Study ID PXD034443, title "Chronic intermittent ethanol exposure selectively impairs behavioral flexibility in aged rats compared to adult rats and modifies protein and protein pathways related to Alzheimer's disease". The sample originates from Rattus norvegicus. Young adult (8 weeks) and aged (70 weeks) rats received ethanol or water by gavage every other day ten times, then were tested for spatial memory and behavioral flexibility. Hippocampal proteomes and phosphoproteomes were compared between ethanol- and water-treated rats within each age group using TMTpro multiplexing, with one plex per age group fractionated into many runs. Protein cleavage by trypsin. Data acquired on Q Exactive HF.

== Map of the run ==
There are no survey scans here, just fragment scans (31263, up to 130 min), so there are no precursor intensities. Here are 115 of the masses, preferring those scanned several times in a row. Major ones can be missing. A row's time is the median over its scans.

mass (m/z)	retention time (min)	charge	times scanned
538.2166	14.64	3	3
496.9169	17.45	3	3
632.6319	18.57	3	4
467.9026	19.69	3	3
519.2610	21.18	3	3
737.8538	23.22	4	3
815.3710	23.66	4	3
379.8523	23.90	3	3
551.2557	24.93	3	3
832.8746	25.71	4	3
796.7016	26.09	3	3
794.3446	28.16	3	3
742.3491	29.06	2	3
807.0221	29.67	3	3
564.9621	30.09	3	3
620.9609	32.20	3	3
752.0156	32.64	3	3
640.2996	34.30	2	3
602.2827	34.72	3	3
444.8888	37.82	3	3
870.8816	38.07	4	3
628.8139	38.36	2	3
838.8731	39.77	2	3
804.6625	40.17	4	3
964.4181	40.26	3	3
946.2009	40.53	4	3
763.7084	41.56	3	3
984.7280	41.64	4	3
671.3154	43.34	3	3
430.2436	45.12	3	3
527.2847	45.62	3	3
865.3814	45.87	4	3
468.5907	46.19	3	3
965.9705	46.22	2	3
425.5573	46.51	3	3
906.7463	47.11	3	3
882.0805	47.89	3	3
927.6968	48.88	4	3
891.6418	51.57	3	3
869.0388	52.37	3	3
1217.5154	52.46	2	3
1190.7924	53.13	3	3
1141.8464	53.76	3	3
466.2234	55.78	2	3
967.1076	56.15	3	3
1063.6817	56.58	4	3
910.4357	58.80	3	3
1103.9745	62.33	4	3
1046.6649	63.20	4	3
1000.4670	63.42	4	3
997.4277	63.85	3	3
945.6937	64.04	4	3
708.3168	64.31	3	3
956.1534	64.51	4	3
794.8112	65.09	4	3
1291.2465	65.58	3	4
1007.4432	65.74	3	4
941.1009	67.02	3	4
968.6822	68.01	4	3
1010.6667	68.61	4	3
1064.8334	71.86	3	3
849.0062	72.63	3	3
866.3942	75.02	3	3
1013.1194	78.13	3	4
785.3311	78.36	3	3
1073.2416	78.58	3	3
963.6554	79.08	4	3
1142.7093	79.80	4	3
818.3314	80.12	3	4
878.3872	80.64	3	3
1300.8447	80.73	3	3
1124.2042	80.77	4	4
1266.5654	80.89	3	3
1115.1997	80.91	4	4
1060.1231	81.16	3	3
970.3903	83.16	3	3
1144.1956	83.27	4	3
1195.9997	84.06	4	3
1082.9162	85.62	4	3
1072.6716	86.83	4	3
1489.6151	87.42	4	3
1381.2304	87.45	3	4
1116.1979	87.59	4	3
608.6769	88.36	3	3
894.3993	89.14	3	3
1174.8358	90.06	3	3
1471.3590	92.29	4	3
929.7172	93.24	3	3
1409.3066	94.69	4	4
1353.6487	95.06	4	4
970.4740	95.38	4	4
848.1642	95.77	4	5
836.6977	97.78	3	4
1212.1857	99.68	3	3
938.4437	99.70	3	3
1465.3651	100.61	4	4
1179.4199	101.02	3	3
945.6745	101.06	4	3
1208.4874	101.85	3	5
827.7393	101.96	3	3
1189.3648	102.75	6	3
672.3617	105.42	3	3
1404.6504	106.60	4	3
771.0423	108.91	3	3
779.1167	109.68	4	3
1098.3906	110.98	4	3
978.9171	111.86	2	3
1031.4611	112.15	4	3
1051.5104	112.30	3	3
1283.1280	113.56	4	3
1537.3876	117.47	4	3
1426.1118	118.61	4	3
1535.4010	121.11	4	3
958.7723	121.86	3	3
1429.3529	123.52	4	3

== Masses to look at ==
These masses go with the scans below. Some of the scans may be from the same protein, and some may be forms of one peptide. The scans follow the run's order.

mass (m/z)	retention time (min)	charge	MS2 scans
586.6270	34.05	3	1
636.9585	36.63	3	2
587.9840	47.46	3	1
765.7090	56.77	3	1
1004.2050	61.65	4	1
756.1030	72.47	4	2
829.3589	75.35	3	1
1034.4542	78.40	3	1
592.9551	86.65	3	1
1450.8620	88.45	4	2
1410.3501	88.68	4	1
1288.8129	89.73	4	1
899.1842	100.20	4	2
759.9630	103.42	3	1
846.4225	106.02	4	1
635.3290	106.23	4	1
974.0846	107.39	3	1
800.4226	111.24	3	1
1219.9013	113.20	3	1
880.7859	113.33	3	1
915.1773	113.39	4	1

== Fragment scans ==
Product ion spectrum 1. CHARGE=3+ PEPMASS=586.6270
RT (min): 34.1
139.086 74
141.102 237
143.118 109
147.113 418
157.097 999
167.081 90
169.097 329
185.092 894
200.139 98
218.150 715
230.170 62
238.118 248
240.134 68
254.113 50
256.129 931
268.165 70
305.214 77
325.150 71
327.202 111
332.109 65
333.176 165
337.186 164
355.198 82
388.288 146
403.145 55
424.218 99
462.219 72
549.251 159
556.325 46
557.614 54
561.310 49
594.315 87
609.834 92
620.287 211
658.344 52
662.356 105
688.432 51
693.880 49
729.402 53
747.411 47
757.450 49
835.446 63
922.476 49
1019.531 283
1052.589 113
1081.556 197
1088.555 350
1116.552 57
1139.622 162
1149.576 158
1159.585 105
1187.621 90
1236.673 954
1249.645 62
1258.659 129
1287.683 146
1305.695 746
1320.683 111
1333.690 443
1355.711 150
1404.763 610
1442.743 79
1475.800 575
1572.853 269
Best candidate: no reliable match

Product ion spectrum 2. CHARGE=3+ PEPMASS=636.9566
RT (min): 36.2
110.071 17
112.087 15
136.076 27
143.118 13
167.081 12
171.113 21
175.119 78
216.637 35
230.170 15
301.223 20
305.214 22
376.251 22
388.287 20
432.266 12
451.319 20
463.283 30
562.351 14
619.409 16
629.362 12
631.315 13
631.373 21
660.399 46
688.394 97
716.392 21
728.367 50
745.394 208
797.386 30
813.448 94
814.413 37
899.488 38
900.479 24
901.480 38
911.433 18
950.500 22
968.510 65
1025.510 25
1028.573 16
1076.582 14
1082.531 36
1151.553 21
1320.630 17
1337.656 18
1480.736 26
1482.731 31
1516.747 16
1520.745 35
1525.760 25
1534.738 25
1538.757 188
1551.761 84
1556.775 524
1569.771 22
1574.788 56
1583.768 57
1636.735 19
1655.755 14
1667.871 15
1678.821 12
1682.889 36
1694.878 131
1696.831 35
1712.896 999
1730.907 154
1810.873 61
Best candidate: [TMTpro]-ASVS[Phospho]GPNS[Phospho]PSETRR
Confidence in the match: 99%
Protein: E3 ubiquitin-protein ligase Midline-1 (Mid1, P82458)
Fragment ions: y1 at 175.119, y3 at 432.266, y3^2+ at 216.637, y6 at 745.394, b1 at 376.251, b2 at 463.283, b3 at 562.351, y5-17 at 631.315, y6-17 at 728.367, y7-98 at 814.413, y9-98 at 1025.510, y10-98 at 1082.531, b4-98 at 631.373, b5-98 at 688.394, b7-98 at 899.488, Imm-R-17 at 112.087, whole tag at 305.214

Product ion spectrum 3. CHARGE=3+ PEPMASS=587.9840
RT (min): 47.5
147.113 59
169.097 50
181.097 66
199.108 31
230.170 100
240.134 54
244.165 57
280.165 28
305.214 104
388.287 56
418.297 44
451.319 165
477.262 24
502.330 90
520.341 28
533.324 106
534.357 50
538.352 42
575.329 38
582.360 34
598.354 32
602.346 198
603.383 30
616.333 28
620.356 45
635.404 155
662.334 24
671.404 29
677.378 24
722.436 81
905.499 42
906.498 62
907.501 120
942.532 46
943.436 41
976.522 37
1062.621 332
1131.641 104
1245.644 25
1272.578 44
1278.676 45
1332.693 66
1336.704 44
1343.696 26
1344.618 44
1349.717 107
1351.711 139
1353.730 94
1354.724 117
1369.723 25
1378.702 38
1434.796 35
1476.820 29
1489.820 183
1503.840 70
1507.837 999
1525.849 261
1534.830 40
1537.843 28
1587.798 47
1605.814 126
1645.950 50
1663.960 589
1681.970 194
Best candidate: [TMTpro]-LDS[Phospho]PSRSPSK[TMTpro]
Confidence in the match: 90%
Not ruled out: [TMTpro]-LDSPS[Phospho]RSPSK[TMTpro] 5%
The site of the modification is ambiguous.
Protein: RCG58016 (C2cd2l, Q5U2P5)
Fragment ions for the leading candidate: y1 at 451.319, y2 at 538.352, y3 at 635.404, y4 at 722.436, y7 at 1062.621, b1 at 418.297, b2 at 533.324, y2-18 at 520.341, y8-98 at 1131.641, b3-98 at 602.346, b6-98 at 942.532, whole tag at 305.214

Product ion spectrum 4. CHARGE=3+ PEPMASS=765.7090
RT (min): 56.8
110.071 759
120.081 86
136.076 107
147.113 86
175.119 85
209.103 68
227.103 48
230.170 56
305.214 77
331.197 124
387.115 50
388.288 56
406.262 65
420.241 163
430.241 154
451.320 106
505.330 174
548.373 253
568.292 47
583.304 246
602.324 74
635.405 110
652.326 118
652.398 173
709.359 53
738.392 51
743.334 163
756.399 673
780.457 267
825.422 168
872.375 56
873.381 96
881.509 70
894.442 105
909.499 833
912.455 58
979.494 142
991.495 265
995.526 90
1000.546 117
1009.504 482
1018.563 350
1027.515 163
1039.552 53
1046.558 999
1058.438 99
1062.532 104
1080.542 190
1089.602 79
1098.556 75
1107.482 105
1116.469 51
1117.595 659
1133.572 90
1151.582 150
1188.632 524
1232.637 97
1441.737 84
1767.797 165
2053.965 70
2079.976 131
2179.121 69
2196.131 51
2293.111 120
Best candidate: [TMTpro]-TVFQEHAAPSS[Phospho]PGTAPASR
Confidence in the match: 98%
Protein: Phosphatidylinositol transfer protein, membrane-associated 2 (Pitpnm2, A0A8I6AUE0)
Fragment ions: y1 at 175.119, y4 at 430.241, y6 at 602.324, y8 at 756.399, y11 at 1107.482, b1 at 406.262, b2 at 505.330, b3 at 652.398, b4 at 780.457, b5 at 909.499, b6 at 1046.558, b7 at 1117.595, b8 at 1188.632, y8-18 at 738.392, y9-98 at 825.422, y10-98 at 912.455, y11-98 at 1009.504, y12-98 at 1080.542, y13-98 at 1151.582, b11-98 at 1441.737, a5 at 881.509, a6 at 1018.563, a7 at 1089.602, int(HA) at 209.103, Imm-H at 110.071, Imm-F at 120.081, whole tag at 305.214

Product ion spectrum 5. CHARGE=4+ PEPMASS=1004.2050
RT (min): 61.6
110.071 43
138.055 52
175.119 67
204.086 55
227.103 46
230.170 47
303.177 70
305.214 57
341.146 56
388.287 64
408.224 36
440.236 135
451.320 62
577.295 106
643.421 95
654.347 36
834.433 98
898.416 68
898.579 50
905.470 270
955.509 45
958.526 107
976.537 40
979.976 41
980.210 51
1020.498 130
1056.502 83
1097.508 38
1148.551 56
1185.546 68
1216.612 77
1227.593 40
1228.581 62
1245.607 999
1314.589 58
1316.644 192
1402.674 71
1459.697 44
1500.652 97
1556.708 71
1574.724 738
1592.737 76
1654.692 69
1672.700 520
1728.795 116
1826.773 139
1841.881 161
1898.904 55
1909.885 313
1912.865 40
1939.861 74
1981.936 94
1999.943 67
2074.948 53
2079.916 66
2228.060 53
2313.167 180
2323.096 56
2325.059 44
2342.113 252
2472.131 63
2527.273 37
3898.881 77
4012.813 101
Best candidate: [TMTpro]-RLS[Phospho]AEDEEGEGDPGLGTVEEDQAPQDAGSLHHQR
Confidence in the match: 99%
Protein: Potassium voltage-gated channel subfamily A member 5 (Kcna5, P19024)
Fragment ions: y1 at 175.119, y2 at 303.177, y3 at 440.236, y4 at 577.295, y7 at 834.433, y8 at 905.470, y9 at 1020.498, y10 at 1148.551, y11 at 1245.607, y12 at 1316.644, y19 at 2074.948, y22 at 2342.113, b6 at 1056.502, b7 at 1185.546, b8 at 1314.589, b10 at 1500.652, b12 at 1672.700, b14 at 1826.773, b15 at 1939.861, y11-18 at 1227.593, y11-17 at 1228.581, b3-98 at 643.421, b6-98 at 958.526, b8-98 at 1216.612, b10-98 at 1402.674, b11-98 at 1459.697, b12-98 at 1574.724, b12-18 at 1654.692, b14-98 at 1728.795, b15-98 at 1841.881, b16-98 at 1898.904, b17-98 at 1999.943, b17-18 at 2079.916, b19-98 at 2228.060, b21-98 at 2472.131, int(PQD) at 341.146, Imm-H at 110.071, whole tag at 305.214

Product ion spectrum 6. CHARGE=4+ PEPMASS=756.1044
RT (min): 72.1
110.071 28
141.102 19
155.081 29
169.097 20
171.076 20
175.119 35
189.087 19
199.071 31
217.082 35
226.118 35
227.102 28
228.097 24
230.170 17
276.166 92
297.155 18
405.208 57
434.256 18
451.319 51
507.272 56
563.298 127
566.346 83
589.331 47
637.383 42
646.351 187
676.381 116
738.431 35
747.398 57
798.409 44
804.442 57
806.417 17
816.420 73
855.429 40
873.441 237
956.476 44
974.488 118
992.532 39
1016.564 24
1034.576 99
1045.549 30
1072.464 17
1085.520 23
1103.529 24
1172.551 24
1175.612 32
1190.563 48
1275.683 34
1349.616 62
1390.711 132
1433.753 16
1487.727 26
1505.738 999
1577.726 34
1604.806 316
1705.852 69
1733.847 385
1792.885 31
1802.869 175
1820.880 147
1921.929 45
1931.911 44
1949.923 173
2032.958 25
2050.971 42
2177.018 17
Best candidate: [TMTpro]-SDISERPSVDDVESETGS[Phospho]TGALETR
Confidence in the match: 98%
Protein: RCG58016 (C2cd2l, Q5U2P5)
Fragment ions: y1 at 175.119, y2 at 276.166, y3 at 405.208, y5 at 589.331, y6 at 646.351, y7 at 747.398, y10 at 1072.464, b2 at 507.272, b6 at 992.532, b9 at 1275.683, b10 at 1390.711, b11 at 1505.738, b12 at 1604.806, b13 at 1733.847, b14 at 1820.880, b15 at 1949.923, b16 at 2050.971, y8-98 at 816.420, y9-98 at 873.441, y10-98 at 974.488, y11-98 at 1103.529, y12-98 at 1190.563, b11-18 at 1487.727, b14-18 at 1802.869, b15-18 at 1931.911, b16-18 at 2032.958, b18-98 at 2177.018, a13 at 1705.852, a14 at 1792.885, a15 at 1921.929, int(SE-28) at 189.087, int(SE-18) at 199.071, int(SE) at 217.082

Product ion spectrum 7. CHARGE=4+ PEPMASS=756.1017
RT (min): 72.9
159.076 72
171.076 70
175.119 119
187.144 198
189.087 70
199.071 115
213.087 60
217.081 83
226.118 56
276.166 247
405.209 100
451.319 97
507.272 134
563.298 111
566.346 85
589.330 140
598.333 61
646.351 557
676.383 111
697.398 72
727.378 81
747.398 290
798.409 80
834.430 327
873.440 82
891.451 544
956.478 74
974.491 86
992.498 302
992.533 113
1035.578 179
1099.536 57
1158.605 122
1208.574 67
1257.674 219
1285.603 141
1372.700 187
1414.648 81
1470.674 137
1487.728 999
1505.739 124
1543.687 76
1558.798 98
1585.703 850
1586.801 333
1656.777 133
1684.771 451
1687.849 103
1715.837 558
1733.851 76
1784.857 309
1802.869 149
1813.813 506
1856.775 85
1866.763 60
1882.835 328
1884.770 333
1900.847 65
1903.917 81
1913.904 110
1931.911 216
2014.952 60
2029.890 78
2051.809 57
Same precursor as scan 6. A modification may sit on another residue here, which would move the fragments between the two sites. The peaks in common include that scan's b2, b6, y1, y2, y3, y5, y6 and y7.
Best candidate: [TMTpro]-SDISERPS[Phospho]VDDVESETGSTGALETR
Confidence in the match: 75%
Not ruled out: [TMTpro]-SDIS[Phospho]ERPSVDDVESETGSTGALETR 25%
The site of the modification is ambiguous.
Protein: RCG58016 (C2cd2l, Q5U2P5)
Fragment ions for the leading candidate: y1 at 175.119, y2 at 276.166, y3 at 405.209, y5 at 589.330, y6 at 646.351, y7 at 747.398, y8 at 834.430, y9 at 891.451, y10 at 992.498, y12 at 1208.574, b2 at 507.272, b6 at 992.533, b10 at 1470.674, b11 at 1585.703, b12 at 1684.771, b13 at 1813.813, b14 at 1900.847, b15 at 2029.890, y9-18 at 873.440, y10-18 at 974.491, b8-98 at 1158.605, b9-98 at 1257.674, b10-98 at 1372.700, b11-98 at 1487.728, b12-98 at 1586.801, b13-98 at 1715.837, b14-98 at 1802.869, b14-18 at 1882.835, b15-98 at 1931.911, a12 at 1656.777, int(TG) at 159.076, int(ST-18) at 171.076, int(ST) at 189.087, int(SE-18) at 199.071, int(SE) at 217.081

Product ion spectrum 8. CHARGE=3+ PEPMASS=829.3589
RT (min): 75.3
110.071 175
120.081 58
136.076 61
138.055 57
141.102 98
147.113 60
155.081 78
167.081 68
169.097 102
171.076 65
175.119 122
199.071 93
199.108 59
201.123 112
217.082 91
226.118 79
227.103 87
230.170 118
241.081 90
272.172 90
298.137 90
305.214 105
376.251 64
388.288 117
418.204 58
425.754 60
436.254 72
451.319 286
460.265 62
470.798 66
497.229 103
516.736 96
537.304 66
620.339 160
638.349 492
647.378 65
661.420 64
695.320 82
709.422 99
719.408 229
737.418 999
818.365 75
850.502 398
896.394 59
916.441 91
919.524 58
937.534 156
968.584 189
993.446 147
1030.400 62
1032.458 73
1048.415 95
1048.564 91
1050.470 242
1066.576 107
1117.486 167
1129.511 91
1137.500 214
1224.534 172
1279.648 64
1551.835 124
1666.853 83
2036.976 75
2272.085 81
Best candidate: [TMTpro]-MTTVLSESSGPSNAS[Phospho]HS[Phospho]SSR
Confidence in the match: 30%
Not ruled out: [TMTpro]-MTTVLSESSGPSNAS[Phospho]HSSS[Phospho]R 20%; [TMTpro]-MTTVLSESSGPSNAS[Phospho]HSS[Phospho]SR 15%; [TMTpro]-MTTVLSESSGPS[Phospho]NASHS[Phospho]SSR 10%; something unlisted 25%
The site of the modification is ambiguous.
Protein: RCG58016 (C2cd2l, Q5U2P5), if the peptide is right
Fragment ions for the leading candidate: y1 at 175.119, b1 at 436.254, b2 at 537.304, b3 at 638.349, b4 at 737.418, b5 at 850.502, b6 at 937.534, b7 at 1066.576, y4-98 at 418.204, b3-18 at 620.339, b4-18 at 719.408, b6-18 at 919.524, b7-18 at 1048.564, b10-18 at 1279.648, a4 at 709.422, int(GP) at 155.081, int(SE-18) at 199.071, int(TV) at 201.123, int(SE) at 217.082, Imm-H at 110.071, whole tag at 305.214

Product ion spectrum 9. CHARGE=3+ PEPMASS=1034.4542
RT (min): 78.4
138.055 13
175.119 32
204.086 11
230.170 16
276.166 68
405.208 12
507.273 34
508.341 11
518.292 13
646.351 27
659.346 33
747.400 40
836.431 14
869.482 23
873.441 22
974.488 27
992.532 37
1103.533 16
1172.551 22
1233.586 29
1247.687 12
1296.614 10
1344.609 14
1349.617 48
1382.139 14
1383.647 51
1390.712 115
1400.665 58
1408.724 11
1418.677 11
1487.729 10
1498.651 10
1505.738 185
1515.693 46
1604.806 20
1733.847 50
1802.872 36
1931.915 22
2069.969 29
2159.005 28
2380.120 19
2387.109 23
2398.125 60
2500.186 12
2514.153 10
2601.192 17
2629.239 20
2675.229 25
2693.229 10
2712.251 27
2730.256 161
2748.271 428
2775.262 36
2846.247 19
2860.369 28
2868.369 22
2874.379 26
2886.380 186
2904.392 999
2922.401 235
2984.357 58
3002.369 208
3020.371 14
Against scan 6, this peptide measures about 79.95 Da heavier. The peaks in common include scan 6's b11, b12, b13, y1, y2, y3, y6 and y7.
Best candidate: [TMTpro]-SDISERPSVDDVES[Phospho]ETGS[Phospho]TGALETR
Confidence in the match: 85%
Not ruled out: [TMTpro]-SDISERPSVDDVES[Phospho]ET[Phospho]GSTGALETR 15%
The site of the modification is ambiguous.
Protein: RCG58016 (C2cd2l, Q5U2P5)
Fragment ions for the leading candidate: y1 at 175.119, y2 at 276.166, y3 at 405.208, y4 at 518.292, y6 at 646.351, y7 at 747.400, b2 at 507.273, b5 at 836.431, b6 at 992.532, b10 at 1390.712, b11 at 1505.738, b12 at 1604.806, b13 at 1733.847, y9-98 at 873.441, y10-98 at 974.488, y11-98 at 1103.533, y14-98 at 1498.651, b11-18 at 1487.729, b14-98 at 1802.872, b15-98 at 1931.915

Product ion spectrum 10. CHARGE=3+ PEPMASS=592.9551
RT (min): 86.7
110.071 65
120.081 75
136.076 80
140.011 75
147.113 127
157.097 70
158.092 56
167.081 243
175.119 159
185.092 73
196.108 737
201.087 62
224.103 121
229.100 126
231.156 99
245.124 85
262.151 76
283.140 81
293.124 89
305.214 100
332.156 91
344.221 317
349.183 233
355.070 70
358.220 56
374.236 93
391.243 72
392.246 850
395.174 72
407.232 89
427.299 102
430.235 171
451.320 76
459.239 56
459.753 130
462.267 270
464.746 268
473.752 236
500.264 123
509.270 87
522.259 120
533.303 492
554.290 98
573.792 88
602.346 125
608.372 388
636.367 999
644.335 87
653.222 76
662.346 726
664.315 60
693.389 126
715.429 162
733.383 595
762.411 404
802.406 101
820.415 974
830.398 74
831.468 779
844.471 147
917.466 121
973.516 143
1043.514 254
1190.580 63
Best candidate: [TMTpro]-SPFGS[Phospho]PSAEALSSR
Confidence in the match: 99%
Protein: GRB2 associated regulator of MAPK1 subtype 1 (Garem1, A0A8I6AHF4)
Fragment ions: y1 at 175.119, y2 at 262.151, y3 at 349.183, y4 at 462.267, y5 at 533.303, y6 at 662.346, y7 at 733.383, y8 at 820.415, y9 at 917.466, y9^2+ at 459.239, b1 at 392.246, b3 at 636.367, b4 at 693.389, y1-17 at 158.092, y2-17 at 245.124, y3-17 at 332.156, y6-18 at 644.335, y8-18 at 802.406, y11-98 at 1043.514, y11-98^2+ at 522.259, y12-98 at 1190.580, b5-98 at 762.411, a3 at 608.372, int(PS-28) at 157.097, int(PS-18) at 167.081, int(PS) at 185.092, int(AE) at 201.087, Imm-F at 120.081, whole tag at 305.214

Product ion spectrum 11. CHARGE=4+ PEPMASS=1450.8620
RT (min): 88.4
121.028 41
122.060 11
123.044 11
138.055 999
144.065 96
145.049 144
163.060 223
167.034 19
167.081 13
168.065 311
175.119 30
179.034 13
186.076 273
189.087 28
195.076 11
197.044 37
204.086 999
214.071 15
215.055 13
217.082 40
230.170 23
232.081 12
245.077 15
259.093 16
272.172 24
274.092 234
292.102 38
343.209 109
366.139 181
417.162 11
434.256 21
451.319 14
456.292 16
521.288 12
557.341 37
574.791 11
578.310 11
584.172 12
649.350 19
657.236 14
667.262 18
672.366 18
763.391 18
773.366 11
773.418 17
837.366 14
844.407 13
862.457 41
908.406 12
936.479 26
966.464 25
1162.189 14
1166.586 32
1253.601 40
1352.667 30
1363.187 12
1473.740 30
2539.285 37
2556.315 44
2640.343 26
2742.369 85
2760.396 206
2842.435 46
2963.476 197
Best candidate: [TMTpro]-ESGANVTGFQLVNYTDTIPAR with an N-glycan of about 3243 Da, composition not settled
Confidence in the match: 90%
Protein: Glutamate receptor 1 (Gria1, P19490)
Fragment ions: y1 at 175.119, y3 at 343.209, y4 at 456.292, y5 at 557.341, y6 at 672.366, y7 at 773.418, y8 at 936.479, b1 at 434.256, b2 at 521.288, b3 at 578.310, b4 at 649.350, b5 at 763.391, b6 at 862.457, ox HexNAc fragment at 138.055, ox HexNAc fragment at 144.065, ox HexNAc-2H2O at 168.065, ox HexNAc-H2O at 186.076, ox HexNAc at 204.086, ox NeuAc-H2O at 274.092, ox NeuAc at 292.102, ox HexHexNAc at 366.139, ox HexHexNAcNeuAc at 657.236, Y1 at 2760.396, Y2 at 2963.476, int(TD-28) at 189.087, int(TD) at 217.082

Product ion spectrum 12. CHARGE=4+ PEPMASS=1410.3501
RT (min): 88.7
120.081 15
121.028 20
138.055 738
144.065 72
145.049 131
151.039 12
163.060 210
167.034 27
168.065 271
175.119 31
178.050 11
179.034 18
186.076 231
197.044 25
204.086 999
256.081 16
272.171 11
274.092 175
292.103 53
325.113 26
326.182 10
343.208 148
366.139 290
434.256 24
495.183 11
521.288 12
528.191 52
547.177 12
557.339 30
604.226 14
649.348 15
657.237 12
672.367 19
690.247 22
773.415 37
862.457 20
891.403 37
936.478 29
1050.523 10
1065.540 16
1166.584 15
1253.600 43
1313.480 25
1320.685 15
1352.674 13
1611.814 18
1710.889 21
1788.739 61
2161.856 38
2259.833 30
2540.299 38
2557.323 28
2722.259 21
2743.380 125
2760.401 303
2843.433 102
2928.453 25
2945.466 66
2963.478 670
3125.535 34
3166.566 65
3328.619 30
Best candidate: [TMTpro]-ESGANVTGFQLVNYTDTIPAR, glycosylated (about 3081 Da of glycan, composition uncertain)
Confidence in the match: 90%
Protein: Glutamate receptor 1 (Gria1, P19490)
Fragment ions: y1 at 175.119, y3 at 343.208, y5 at 557.339, y6 at 672.367, y7 at 773.415, y8 at 936.478, y9 at 1050.523, b1 at 434.256, b2 at 521.288, b4 at 649.348, b6 at 862.457, y3-17 at 326.182, ox HexNAc fragment at 138.055, ox HexNAc fragment at 144.065, ox HexNAc-2H2O at 168.065, ox HexNAc-H2O at 186.076, ox HexNAc at 204.086, ox NeuAc-H2O at 274.092, ox NeuAc at 292.103, ox HexHexNAc at 366.139, ox Hex2HexNAc at 528.191, ox HexHexNAcNeuAc at 657.237, Y0 at 2557.323, Y1 at 2760.401, Y2 at 2963.478, Y3 at 3125.535, Imm-F at 120.081

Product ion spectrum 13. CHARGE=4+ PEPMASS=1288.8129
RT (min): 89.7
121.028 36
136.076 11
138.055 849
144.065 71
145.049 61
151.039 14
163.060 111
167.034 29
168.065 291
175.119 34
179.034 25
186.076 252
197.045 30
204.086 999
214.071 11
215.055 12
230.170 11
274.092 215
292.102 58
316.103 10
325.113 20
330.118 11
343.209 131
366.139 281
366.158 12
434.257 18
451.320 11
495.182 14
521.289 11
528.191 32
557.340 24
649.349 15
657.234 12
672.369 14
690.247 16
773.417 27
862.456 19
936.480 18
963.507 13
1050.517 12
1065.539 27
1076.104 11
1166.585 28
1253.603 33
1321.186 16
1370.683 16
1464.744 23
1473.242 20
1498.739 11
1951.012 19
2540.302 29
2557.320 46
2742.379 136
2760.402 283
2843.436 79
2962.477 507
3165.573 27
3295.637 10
Best candidate: [TMTpro]-ESGANVTGFQLVNYTDTIPAR, glycosylated (about 2595 Da of glycan, composition uncertain)
Confidence in the match: 90%
Protein: Glutamate receptor 1 (Gria1, P19490)
Fragment ions: y1 at 175.119, y3 at 343.209, y5 at 557.340, y6 at 672.369, y7 at 773.417, y8 at 936.480, y9 at 1050.517, b1 at 434.257, b2 at 521.289, b4 at 649.349, b6 at 862.456, b7 at 963.507, ox HexNAc fragment at 138.055, ox HexNAc fragment at 144.065, ox HexNAc-2H2O at 168.065, ox HexNAc-H2O at 186.076, ox HexNAc at 204.086, ox NeuAc-H2O at 274.092, ox NeuAc at 292.102, ox HexHexNAc at 366.139, ox Hex2HexNAc at 528.191, ox HexHexNAcNeuAc at 657.234, Y0 at 2557.320, Y1 at 2760.402, Imm-Y at 136.076

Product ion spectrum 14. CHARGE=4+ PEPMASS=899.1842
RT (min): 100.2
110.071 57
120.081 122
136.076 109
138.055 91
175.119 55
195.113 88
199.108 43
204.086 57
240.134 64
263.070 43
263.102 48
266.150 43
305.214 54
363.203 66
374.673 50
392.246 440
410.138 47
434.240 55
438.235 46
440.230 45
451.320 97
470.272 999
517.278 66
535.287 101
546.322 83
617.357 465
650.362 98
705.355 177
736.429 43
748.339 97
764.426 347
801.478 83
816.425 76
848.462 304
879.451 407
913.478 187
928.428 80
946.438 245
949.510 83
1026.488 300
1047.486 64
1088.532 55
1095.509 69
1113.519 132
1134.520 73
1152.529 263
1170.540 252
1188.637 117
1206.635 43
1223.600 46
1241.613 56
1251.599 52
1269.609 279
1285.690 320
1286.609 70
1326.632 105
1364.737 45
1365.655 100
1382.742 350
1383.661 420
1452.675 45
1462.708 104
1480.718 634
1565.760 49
Best candidate: [TMTpro]-SPGAFDM[Oxidation]SGVGGSLAESVGSPPPAATPTPT[Phospho]PPTR
Confidence in the match: 98%
Protein: Epsin-1 (Epn1, O88339)
Fragment ions: y1 at 175.119, y4 at 470.272, y6 at 748.339, y6^2+ at 374.673, y8 at 946.438, y9 at 1047.486, y12 at 1286.609, y14 at 1480.718, b1 at 392.246, b3 at 546.322, b4 at 617.357, b5 at 764.426, b6 at 879.451, b7 at 1026.488, b8 at 1113.519, b9 at 1170.540, b10 at 1269.609, b11 at 1326.632, b12 at 1383.661, y6-98 at 650.362, y8-98 at 848.462, y8-18 at 928.428, y9-98 at 949.510, y12-98 at 1188.637, y13-98 at 1285.690, y14-98 at 1382.742, y14-18 at 1462.708, b8-18 at 1095.509, b9-18 at 1152.529, b10-18 at 1251.599, b13-18 at 1452.675, b14-18 at 1565.760, a5 at 736.429, a10 at 1241.613, int(PP) at 195.113, int(TP) at 199.108, int(PAA) at 240.134, int(DM[Oxidation]) at 263.070, int(FD) at 263.102, int(PPA) at 266.150, int(PPPA) at 363.203, int(FDM[Oxidation]) at 410.138, int(PPPAA) at 434.240, int(PPAAT) at 438.235, int(PPPAAT) at 535.287, Imm-F at 120.081, whole tag at 305.214

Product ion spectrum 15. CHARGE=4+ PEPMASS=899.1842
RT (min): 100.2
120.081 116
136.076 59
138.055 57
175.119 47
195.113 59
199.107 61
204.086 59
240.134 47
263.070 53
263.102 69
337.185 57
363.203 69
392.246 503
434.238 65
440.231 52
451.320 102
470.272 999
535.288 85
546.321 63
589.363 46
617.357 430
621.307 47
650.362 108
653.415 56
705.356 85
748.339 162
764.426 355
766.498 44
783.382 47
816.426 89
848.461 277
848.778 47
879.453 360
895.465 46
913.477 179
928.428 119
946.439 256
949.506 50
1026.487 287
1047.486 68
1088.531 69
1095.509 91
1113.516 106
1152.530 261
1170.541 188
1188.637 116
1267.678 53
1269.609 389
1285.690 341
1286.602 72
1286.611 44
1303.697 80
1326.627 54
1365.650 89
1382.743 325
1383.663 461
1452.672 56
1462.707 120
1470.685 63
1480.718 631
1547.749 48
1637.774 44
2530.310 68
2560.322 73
Same precursor as scan 14 and at about the same time. Shared peaks include scan 14's b12, y1, y4, y6, y8, y9, y12 and y14.
Best candidate: [TMTpro]-SPGAFDM[Oxidation]SGVGGSLAESVGSPPPAATPTPT[Phospho]PPTR
Confidence in the match: 98%
Protein: Epsin-1 (Epn1, O88339)
Fragment ions: y1 at 175.119, y4 at 470.272, y6 at 748.339, y8 at 946.439, y9 at 1047.486, y12 at 1286.611, y14 at 1480.718, b1 at 392.246, b3 at 546.321, b4 at 617.357, b5 at 764.426, b6 at 879.453, b7 at 1026.487, b8 at 1113.516, b9 at 1170.541, b10 at 1269.609, b11 at 1326.627, b12 at 1383.663, b13 at 1470.685, y6-98 at 650.362, y8-98 at 848.461, y8-18 at 928.428, y9-98 at 949.506, y12-98 at 1188.637, y13-98 at 1285.690, y14-98 at 1382.743, y14-18 at 1462.707, b8-18 at 1095.509, b9-18 at 1152.530, b12-18 at 1365.650, b13-18 at 1452.672, a4 at 589.363, int(PP) at 195.113, int(TP) at 199.107, int(PAA) at 240.134, int(DM[Oxidation]) at 263.070, int(FD) at 263.102, int(PPAA) at 337.185, int(PPPA) at 363.203, int(PPPAA) at 434.238, int(PPPAAT) at 535.288, Imm-F at 120.081

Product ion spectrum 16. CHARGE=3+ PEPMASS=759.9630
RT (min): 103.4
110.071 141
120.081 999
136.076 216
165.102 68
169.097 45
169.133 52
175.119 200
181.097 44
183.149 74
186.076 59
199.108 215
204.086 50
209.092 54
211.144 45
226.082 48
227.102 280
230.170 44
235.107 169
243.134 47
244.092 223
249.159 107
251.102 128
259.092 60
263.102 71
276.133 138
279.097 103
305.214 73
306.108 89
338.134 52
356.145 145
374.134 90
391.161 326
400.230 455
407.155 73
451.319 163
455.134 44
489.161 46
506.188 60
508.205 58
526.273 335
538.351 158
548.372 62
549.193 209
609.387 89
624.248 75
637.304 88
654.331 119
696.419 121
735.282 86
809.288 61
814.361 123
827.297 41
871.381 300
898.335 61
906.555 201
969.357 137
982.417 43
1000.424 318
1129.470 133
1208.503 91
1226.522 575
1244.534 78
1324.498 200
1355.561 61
Best candidate: no peptide assigned

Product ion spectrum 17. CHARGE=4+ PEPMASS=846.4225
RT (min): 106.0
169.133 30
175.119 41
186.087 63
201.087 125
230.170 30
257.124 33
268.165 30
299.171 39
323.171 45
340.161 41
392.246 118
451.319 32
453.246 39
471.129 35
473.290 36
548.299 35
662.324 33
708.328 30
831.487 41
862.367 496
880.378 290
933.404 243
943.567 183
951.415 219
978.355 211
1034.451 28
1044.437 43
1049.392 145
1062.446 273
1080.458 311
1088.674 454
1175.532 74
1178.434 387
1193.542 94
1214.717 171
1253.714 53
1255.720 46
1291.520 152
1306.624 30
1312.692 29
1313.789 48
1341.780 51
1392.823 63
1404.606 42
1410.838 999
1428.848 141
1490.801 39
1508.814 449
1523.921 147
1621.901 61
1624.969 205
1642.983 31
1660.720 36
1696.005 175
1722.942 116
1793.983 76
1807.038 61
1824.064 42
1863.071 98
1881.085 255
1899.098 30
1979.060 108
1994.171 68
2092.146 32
Best candidate: [TMTpro]-SS[Phospho]SC[Carbamidomethyl]GDAELLGQATLPVGS[Phospho]PSK[TMTpro]PLSR
Confidence in the match: 45%
Not ruled out: [TMTpro]-SSS[Phospho]C[Carbamidomethyl]GDAELLGQATLPVGS[Phospho]PSK[TMTpro]PLSR 35%; [TMTpro]-S[Phospho]SSC[Carbamidomethyl]GDAELLGQATLPVGS[Phospho]PSK[TMTpro]PLSR 15%
The site of the modification is ambiguous.
Protein: RCG58016 (C2cd2l, Q5U2P5)
Fragment ions for the leading candidate: y1 at 175.119, y7 at 1088.674, y9 at 1312.692, y11 at 1508.814, y12 at 1621.901, y13 at 1722.942, y14 at 1793.983, y16 at 1979.060, y17 at 2092.146, b1 at 392.246, b6 at 978.355, b7 at 1049.392, b8 at 1178.434, b9 at 1291.520, b10 at 1404.606, b13 at 1660.720, y9-98 at 1214.717, y10-98 at 1313.789, y11-98 at 1410.838, y11-18 at 1490.801, y12-98 at 1523.921, y13-98 at 1624.969, y14-98 at 1696.005, y15-98 at 1824.064, y16-98 at 1881.085, y17-98 at 1994.171, b3-98 at 548.299, b4-98 at 708.328, b6-98 at 880.378, b7-98 at 951.415, b8-98 at 1080.458, b9-98 at 1193.542, b10-98 at 1306.624, int(GQ) at 186.087, int(AE) at 201.087, int(GQA) at 257.124, int(LGQ) at 299.171

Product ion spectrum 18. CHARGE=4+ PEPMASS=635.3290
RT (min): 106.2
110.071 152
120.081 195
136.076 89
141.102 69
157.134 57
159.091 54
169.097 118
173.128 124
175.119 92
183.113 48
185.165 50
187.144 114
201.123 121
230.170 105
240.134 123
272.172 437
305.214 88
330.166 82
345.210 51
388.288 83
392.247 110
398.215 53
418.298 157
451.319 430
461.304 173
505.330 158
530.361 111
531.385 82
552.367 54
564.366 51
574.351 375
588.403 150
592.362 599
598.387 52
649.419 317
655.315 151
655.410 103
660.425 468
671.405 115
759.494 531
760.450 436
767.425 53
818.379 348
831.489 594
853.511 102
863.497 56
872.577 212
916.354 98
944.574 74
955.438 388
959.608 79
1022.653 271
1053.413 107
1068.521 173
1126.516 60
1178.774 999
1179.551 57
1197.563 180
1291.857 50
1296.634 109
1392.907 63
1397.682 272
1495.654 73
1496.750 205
Best candidate: [TMTpro]-SLSPAAIVTVELHYEQGS[Phospho]PR
Confidence in the match: 99%
Protein: RCG58016 (C2cd2l, Q5U2P5)
Fragment ions: y1 at 175.119, y2 at 272.172, y7 at 916.354, y8 at 1053.413, y12 at 1495.654, b1 at 392.247, b2 at 505.330, b3 at 592.362, b5 at 760.450, b6 at 831.489, b7 at 944.574, y4-98 at 398.215, y6-98 at 655.315, y7-98 at 818.379, y8-98 at 955.438, y9-98 at 1068.521, y10-98 at 1197.563, y11-98 at 1296.634, y12-98 at 1397.682, y13-98 at 1496.750, b3-18 at 574.351, b4-18 at 671.405, a3 at 564.366, int(PA-28) at 141.102, int(PA) at 169.097, int(LS-28) at 173.128, int(LS-18) at 183.113, int(LS) at 201.123, int(PAA) at 240.134, int(TVE) at 330.166, Imm-H at 110.071, Imm-Y at 136.076, whole tag at 305.214

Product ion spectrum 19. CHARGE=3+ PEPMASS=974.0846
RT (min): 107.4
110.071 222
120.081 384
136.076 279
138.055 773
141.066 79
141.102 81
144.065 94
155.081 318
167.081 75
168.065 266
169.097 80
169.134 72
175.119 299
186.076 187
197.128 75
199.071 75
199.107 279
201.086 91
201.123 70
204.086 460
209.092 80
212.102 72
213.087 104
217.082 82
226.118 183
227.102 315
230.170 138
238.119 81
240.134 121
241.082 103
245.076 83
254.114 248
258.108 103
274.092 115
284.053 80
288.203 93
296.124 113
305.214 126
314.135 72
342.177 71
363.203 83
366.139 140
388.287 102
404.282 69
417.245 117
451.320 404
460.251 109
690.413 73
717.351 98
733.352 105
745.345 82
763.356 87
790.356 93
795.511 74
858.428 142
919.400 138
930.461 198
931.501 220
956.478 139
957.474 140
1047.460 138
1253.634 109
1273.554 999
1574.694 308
Best candidate: [Acetyl]-TQPEPESLS[Phospho]PGTPGFPEQEEEDELR
Confidence in the match: 50%
Not ruled out: [Acetyl]-TQPEPESLSPGT[Phospho]PGFPEQEEEDELR 25%; [Acetyl]-TQPEPES[Phospho]LSPGTPGFPEQEEEDELR 10%; something unlisted 15%
The site of the modification is ambiguous.
Protein: Anion exchange protein (Slc4a2, A0A8I6AM83)
Fragment ions for the leading candidate: y1 at 175.119, y2 at 288.203, y3 at 417.245, y6 at 790.356, y7 at 919.400, y8 at 1047.460, y10 at 1273.554, y13 at 1574.694, b1 at 144.065, b2-18 at 254.114, int(PES-18) at 296.124, int(PES) at 314.135, Imm-F at 120.081

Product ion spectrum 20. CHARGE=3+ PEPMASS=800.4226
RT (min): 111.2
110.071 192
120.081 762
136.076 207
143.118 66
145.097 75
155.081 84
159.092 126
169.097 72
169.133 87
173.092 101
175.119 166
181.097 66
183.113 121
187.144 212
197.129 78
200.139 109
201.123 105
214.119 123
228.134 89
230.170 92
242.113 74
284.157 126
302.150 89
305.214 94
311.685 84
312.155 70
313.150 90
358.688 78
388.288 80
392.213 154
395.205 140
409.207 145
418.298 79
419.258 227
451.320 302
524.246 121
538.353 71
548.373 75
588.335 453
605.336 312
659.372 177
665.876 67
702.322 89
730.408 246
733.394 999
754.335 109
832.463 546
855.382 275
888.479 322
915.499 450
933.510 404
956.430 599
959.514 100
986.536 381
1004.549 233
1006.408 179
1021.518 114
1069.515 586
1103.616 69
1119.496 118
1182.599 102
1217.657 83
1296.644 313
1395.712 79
Best candidate: [TMTpro]-NWQVTAVNILTTTEEGYR
Confidence in the match: 99%
Protein: Glutamate receptor 1 (Gria1, P19490)
Fragment ions: y1 at 175.119, y3 at 395.205, y4 at 524.246, y6 at 754.335, y7 at 855.382, y8 at 956.430, y9 at 1069.515, y10 at 1182.599, y11 at 1296.644, y12 at 1395.712, b1 at 419.258, b2 at 605.336, b3 at 733.394, b4 at 832.463, b5 at 933.510, b6 at 1004.549, b7 at 1103.616, b8 at 1217.657, b5-18 at 915.499, b6-18 at 986.536, int(TA-28) at 145.097, int(TA-18) at 155.081, int(TA) at 173.092, int(VT-18) at 183.113, int(QV-28) at 200.139, int(VT) at 201.123, int(VN) at 214.119, int(QV) at 228.134, Imm-Y at 136.076, Imm-W at 159.092, whole tag at 305.214

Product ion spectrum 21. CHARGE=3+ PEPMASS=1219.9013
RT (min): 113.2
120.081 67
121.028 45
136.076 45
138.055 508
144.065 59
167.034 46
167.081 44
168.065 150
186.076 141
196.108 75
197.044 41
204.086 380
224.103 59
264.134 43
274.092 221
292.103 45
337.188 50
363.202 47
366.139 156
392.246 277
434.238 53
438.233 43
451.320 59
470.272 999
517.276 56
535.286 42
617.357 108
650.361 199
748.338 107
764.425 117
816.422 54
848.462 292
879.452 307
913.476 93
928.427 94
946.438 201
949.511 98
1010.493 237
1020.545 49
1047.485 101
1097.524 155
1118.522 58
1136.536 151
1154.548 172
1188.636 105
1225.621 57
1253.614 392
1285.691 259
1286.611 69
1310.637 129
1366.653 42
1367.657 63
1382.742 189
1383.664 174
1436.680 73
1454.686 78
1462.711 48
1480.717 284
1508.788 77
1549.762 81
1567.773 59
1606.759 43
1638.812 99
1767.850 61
Against scan 14, this peptide measures about 63.97 Da heavier. Shared peaks include scan 14's b5, b6, y4, y6, y8, y9, y12 and y14.
Best candidate: [TMTpro]-SPGAFDMSGVGGSLAESVGS[Phospho]PPPAATPTPT[Phospho]PPTR
Confidence in the match: 98%
Protein: Epsin-1 (Epn1, O88339)
Fragment ions: y4 at 470.272, y6 at 748.338, y8 at 946.438, y9 at 1047.485, y10 at 1118.522, y12 at 1286.611, y13 at 1383.664, y14 at 1480.717, b1 at 392.246, b4 at 617.357, b5 at 764.425, b6 at 879.452, b7 at 1010.493, b8 at 1097.524, b9 at 1154.548, b10 at 1253.614, b11 at 1310.637, b12 at 1367.657, b13 at 1454.686, b14 at 1567.773, b15 at 1638.812, b16 at 1767.850, y6-98 at 650.361, y8-98 at 848.462, y8-18 at 928.427, y9-98 at 949.511, y10-98 at 1020.545, y12-98 at 1188.636, y13-98 at 1285.691, y14-98 at 1382.742, y14-18 at 1462.711, y16-98 at 1606.759, b9-18 at 1136.536, b13-18 at 1436.680, b14-18 at 1549.762, a10 at 1225.621, int(PPAA) at 337.188, int(PPPA) at 363.202, int(PPPAA) at 434.238, int(PPAAT) at 438.233, int(PPPAAT) at 535.286, Imm-F at 120.081

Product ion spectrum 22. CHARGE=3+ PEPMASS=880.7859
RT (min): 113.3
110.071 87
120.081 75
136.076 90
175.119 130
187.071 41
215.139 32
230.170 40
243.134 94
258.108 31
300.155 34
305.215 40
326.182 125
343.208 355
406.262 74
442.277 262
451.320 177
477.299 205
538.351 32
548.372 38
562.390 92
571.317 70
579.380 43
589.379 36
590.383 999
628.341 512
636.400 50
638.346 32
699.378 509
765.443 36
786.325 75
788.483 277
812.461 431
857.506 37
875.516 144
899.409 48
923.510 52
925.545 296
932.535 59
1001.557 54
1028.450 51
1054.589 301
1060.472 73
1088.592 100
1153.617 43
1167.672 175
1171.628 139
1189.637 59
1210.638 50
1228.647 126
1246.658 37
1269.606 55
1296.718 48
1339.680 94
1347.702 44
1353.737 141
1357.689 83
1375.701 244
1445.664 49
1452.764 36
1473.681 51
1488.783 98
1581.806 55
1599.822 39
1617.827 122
Best candidate: [TMTpro]-TALPTSGS[Phospho]STGELELLAGEVPAR
Confidence in the match: 80%
Not ruled out: [TMTpro]-TALPTSGSS[Phospho]TGELELLAGEVPAR 15%
The site of the modification is ambiguous.
Protein: Epsin-1 (Epn1, O88339)
Fragment ions for the leading candidate: y1 at 175.119, y3 at 343.208, y4 at 442.277, y5 at 571.317, y6 at 628.341, y7 at 699.378, y8 at 812.461, y9 at 925.545, y10 at 1054.589, y11 at 1167.672, y12 at 1296.718, y13 at 1353.737, b1 at 406.262, b2 at 477.299, b3 at 590.383, b5 at 788.483, b6 at 875.516, b7 at 932.535, b12 at 1473.681, y3-17 at 326.182, b6-18 at 857.506, b8-98 at 1001.557, b9-98 at 1088.592, b10-98 at 1189.637, b10-18 at 1269.606, b11-98 at 1246.658, b12-98 at 1375.701, b13-98 at 1488.783, b14-98 at 1617.827, a3 at 562.390, int(GE) at 187.071, int(EL-28) at 215.139, int(EL) at 243.134, int(AGE) at 258.108, int(GEL) at 300.155, whole tag at 305.215

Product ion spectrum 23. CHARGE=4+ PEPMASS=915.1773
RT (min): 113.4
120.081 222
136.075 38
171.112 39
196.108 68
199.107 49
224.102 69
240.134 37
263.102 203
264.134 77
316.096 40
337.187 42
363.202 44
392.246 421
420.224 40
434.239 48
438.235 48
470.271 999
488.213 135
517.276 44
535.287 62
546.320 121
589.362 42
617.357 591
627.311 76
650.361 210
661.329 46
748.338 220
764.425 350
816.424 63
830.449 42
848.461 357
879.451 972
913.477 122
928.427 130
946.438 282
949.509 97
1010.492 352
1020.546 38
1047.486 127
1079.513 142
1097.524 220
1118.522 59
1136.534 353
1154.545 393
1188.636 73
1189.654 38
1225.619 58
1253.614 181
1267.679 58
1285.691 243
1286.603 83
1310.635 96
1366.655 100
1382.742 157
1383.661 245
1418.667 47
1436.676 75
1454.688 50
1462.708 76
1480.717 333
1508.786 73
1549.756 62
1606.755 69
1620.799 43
The same neutral mass as scan 21, at another charge and at about the same time. Shared peaks include that scan's y4, y6, y8, y9, y10, y12, y13 and y14.
Best candidate: [TMTpro]-SPGAFDMSGVGGSLAESVGS[Phospho]PPPAATPTPT[Phospho]PPTR
Confidence in the match: 85%
Not ruled out: [TMTpro]-SPGAFDMSGVGGS[Phospho]LAESVGSPPPAATPTPT[Phospho]PPTR 5%
The site of the modification is ambiguous.
Protein: Epsin-1 (Epn1, O88339)
Fragment ions for the leading candidate: y4 at 470.271, y6 at 748.338, y8 at 946.438, y9 at 1047.486, y10 at 1118.522, y12 at 1286.603, y13 at 1383.661, y14 at 1480.717, b1 at 392.246, b3 at 546.320, b4 at 617.357, b5 at 764.425, b6 at 879.451, b7 at 1010.492, b8 at 1097.524, b9 at 1154.545, b10 at 1253.614, b11 at 1310.635, b13 at 1454.688, y6-98 at 650.361, y8-98 at 848.461, y8-18 at 928.427, y9-98 at 949.509, y10-98 at 1020.546, y12-98 at 1188.636, y13-98 at 1285.691, y14-98 at 1382.742, y14-18 at 1462.708, y16-98 at 1606.755, b8-18 at 1079.513, b9-18 at 1136.534, b13-18 at 1436.676, b14-18 at 1549.756, b15-18 at 1620.799, a4 at 589.362, a10 at 1225.619, int(TP-28) at 171.112, int(TP) at 199.107, int(PAA) at 240.134, int(FD) at 263.102, int(PPAA) at 337.187, int(PPPA) at 363.202, int(PPPAA) at 434.239, int(PPAAT) at 438.235, int(PGAFD) at 488.213, int(PPPAAT) at 535.287, Imm-F at 120.081

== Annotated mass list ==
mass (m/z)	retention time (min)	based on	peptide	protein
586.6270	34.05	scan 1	not assigned	-
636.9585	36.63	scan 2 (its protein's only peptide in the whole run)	[TMTpro]-ASVS[Phospho]GPNS[Phospho]PSETRR	Mid1 (rests on one peptide)
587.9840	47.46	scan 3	[TMTpro]-LDS[Phospho]PSRSPSK[TMTpro] (site uncertain)	C2cd2l
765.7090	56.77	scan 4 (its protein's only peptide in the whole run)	[TMTpro]-TVFQEHAAPSS[Phospho]PGTAPASR	Pitpnm2 (rests on one peptide)
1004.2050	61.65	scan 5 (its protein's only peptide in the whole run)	[TMTpro]-RLS[Phospho]AEDEEGEGDPGLGTVEEDQAPQDAGSLHHQR	Kcna5 (rests on one peptide)
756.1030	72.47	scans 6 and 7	[TMTpro]-SDISERPSVDDVESETGS[Phospho]TGALETR	C2cd2l
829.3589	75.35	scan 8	[TMTpro]-MTTVLSESSGPSNAS[Phospho]HS[Phospho]SSR (only a guess)	C2cd2l, if the peptide is right
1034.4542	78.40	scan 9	[TMTpro]-SDISERPSVDDVES[Phospho]ETGS[Phospho]TGALETR (site uncertain)	C2cd2l
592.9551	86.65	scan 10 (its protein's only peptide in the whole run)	[TMTpro]-SPFGS[Phospho]PSAEALSSR	Garem1 (rests on one peptide)
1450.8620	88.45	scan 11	[TMTpro]-ESGANVTGFQLVNYTDTIPAR carrying about 3243 Da of N-glycan of unsettled composition	Gria1
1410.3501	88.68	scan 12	[TMTpro]-ESGANVTGFQLVNYTDTIPAR plus an N-glycan near 3081 Da; its composition is open	Gria1
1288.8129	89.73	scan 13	[TMTpro]-ESGANVTGFQLVNYTDTIPAR, glycosylated (about 2595 Da of glycan, composition uncertain)	Gria1
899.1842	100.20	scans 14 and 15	[TMTpro]-SPGAFDM[Oxidation]SGVGGSLAESVGSPPPAATPTPT[Phospho]PPTR	Epn1
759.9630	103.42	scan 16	not assigned	-
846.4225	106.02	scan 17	[TMTpro]-SS[Phospho]SC[Carbamidomethyl]GDAELLGQATLPVGS[Phospho]PSK[TMTpro]PLSR (site uncertain)	C2cd2l
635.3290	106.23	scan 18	[TMTpro]-SLSPAAIVTVELHYEQGS[Phospho]PR	C2cd2l
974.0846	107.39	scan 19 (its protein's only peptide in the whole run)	[Acetyl]-TQPEPESLS[Phospho]PGTPGFPEQEEEDELR (site uncertain)	Slc4a2 (rests on one peptide)
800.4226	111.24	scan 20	[TMTpro]-NWQVTAVNILTTTEEGYR	Gria1
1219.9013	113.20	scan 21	[TMTpro]-SPGAFDMSGVGGSLAESVGS[Phospho]PPPAATPTPT[Phospho]PPTR	Epn1
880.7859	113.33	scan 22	[TMTpro]-TALPTSGS[Phospho]STGELELLAGEVPAR (site uncertain)	Epn1
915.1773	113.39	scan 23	[TMTpro]-SPGAFDMSGVGGSLAESVGS[Phospho]PPPAATPTPT[Phospho]PPTR (site uncertain)	Epn1

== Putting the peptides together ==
- Scans 3, 6, 7, 9, 17 and 18: 4 peptides of RCG58016 (C2cd2l, Q5U2P5). These scans cover residues 356-381, 394-413, 462-471 and 606-630 of its 706 residues. Scan 8 may belong here too.
- Scans 11, 12, 13 and 20: 2 peptides of Glutamate receptor 1 (Gria1, P19490). These scans cover residues 169-186 and 245-265 of its 907 residues.
- Scans 14, 15, 21, 22 and 23: 2 peptides of Epsin-1 (Epn1, O88339). These scans cover residues 411-467 of its 575 residues.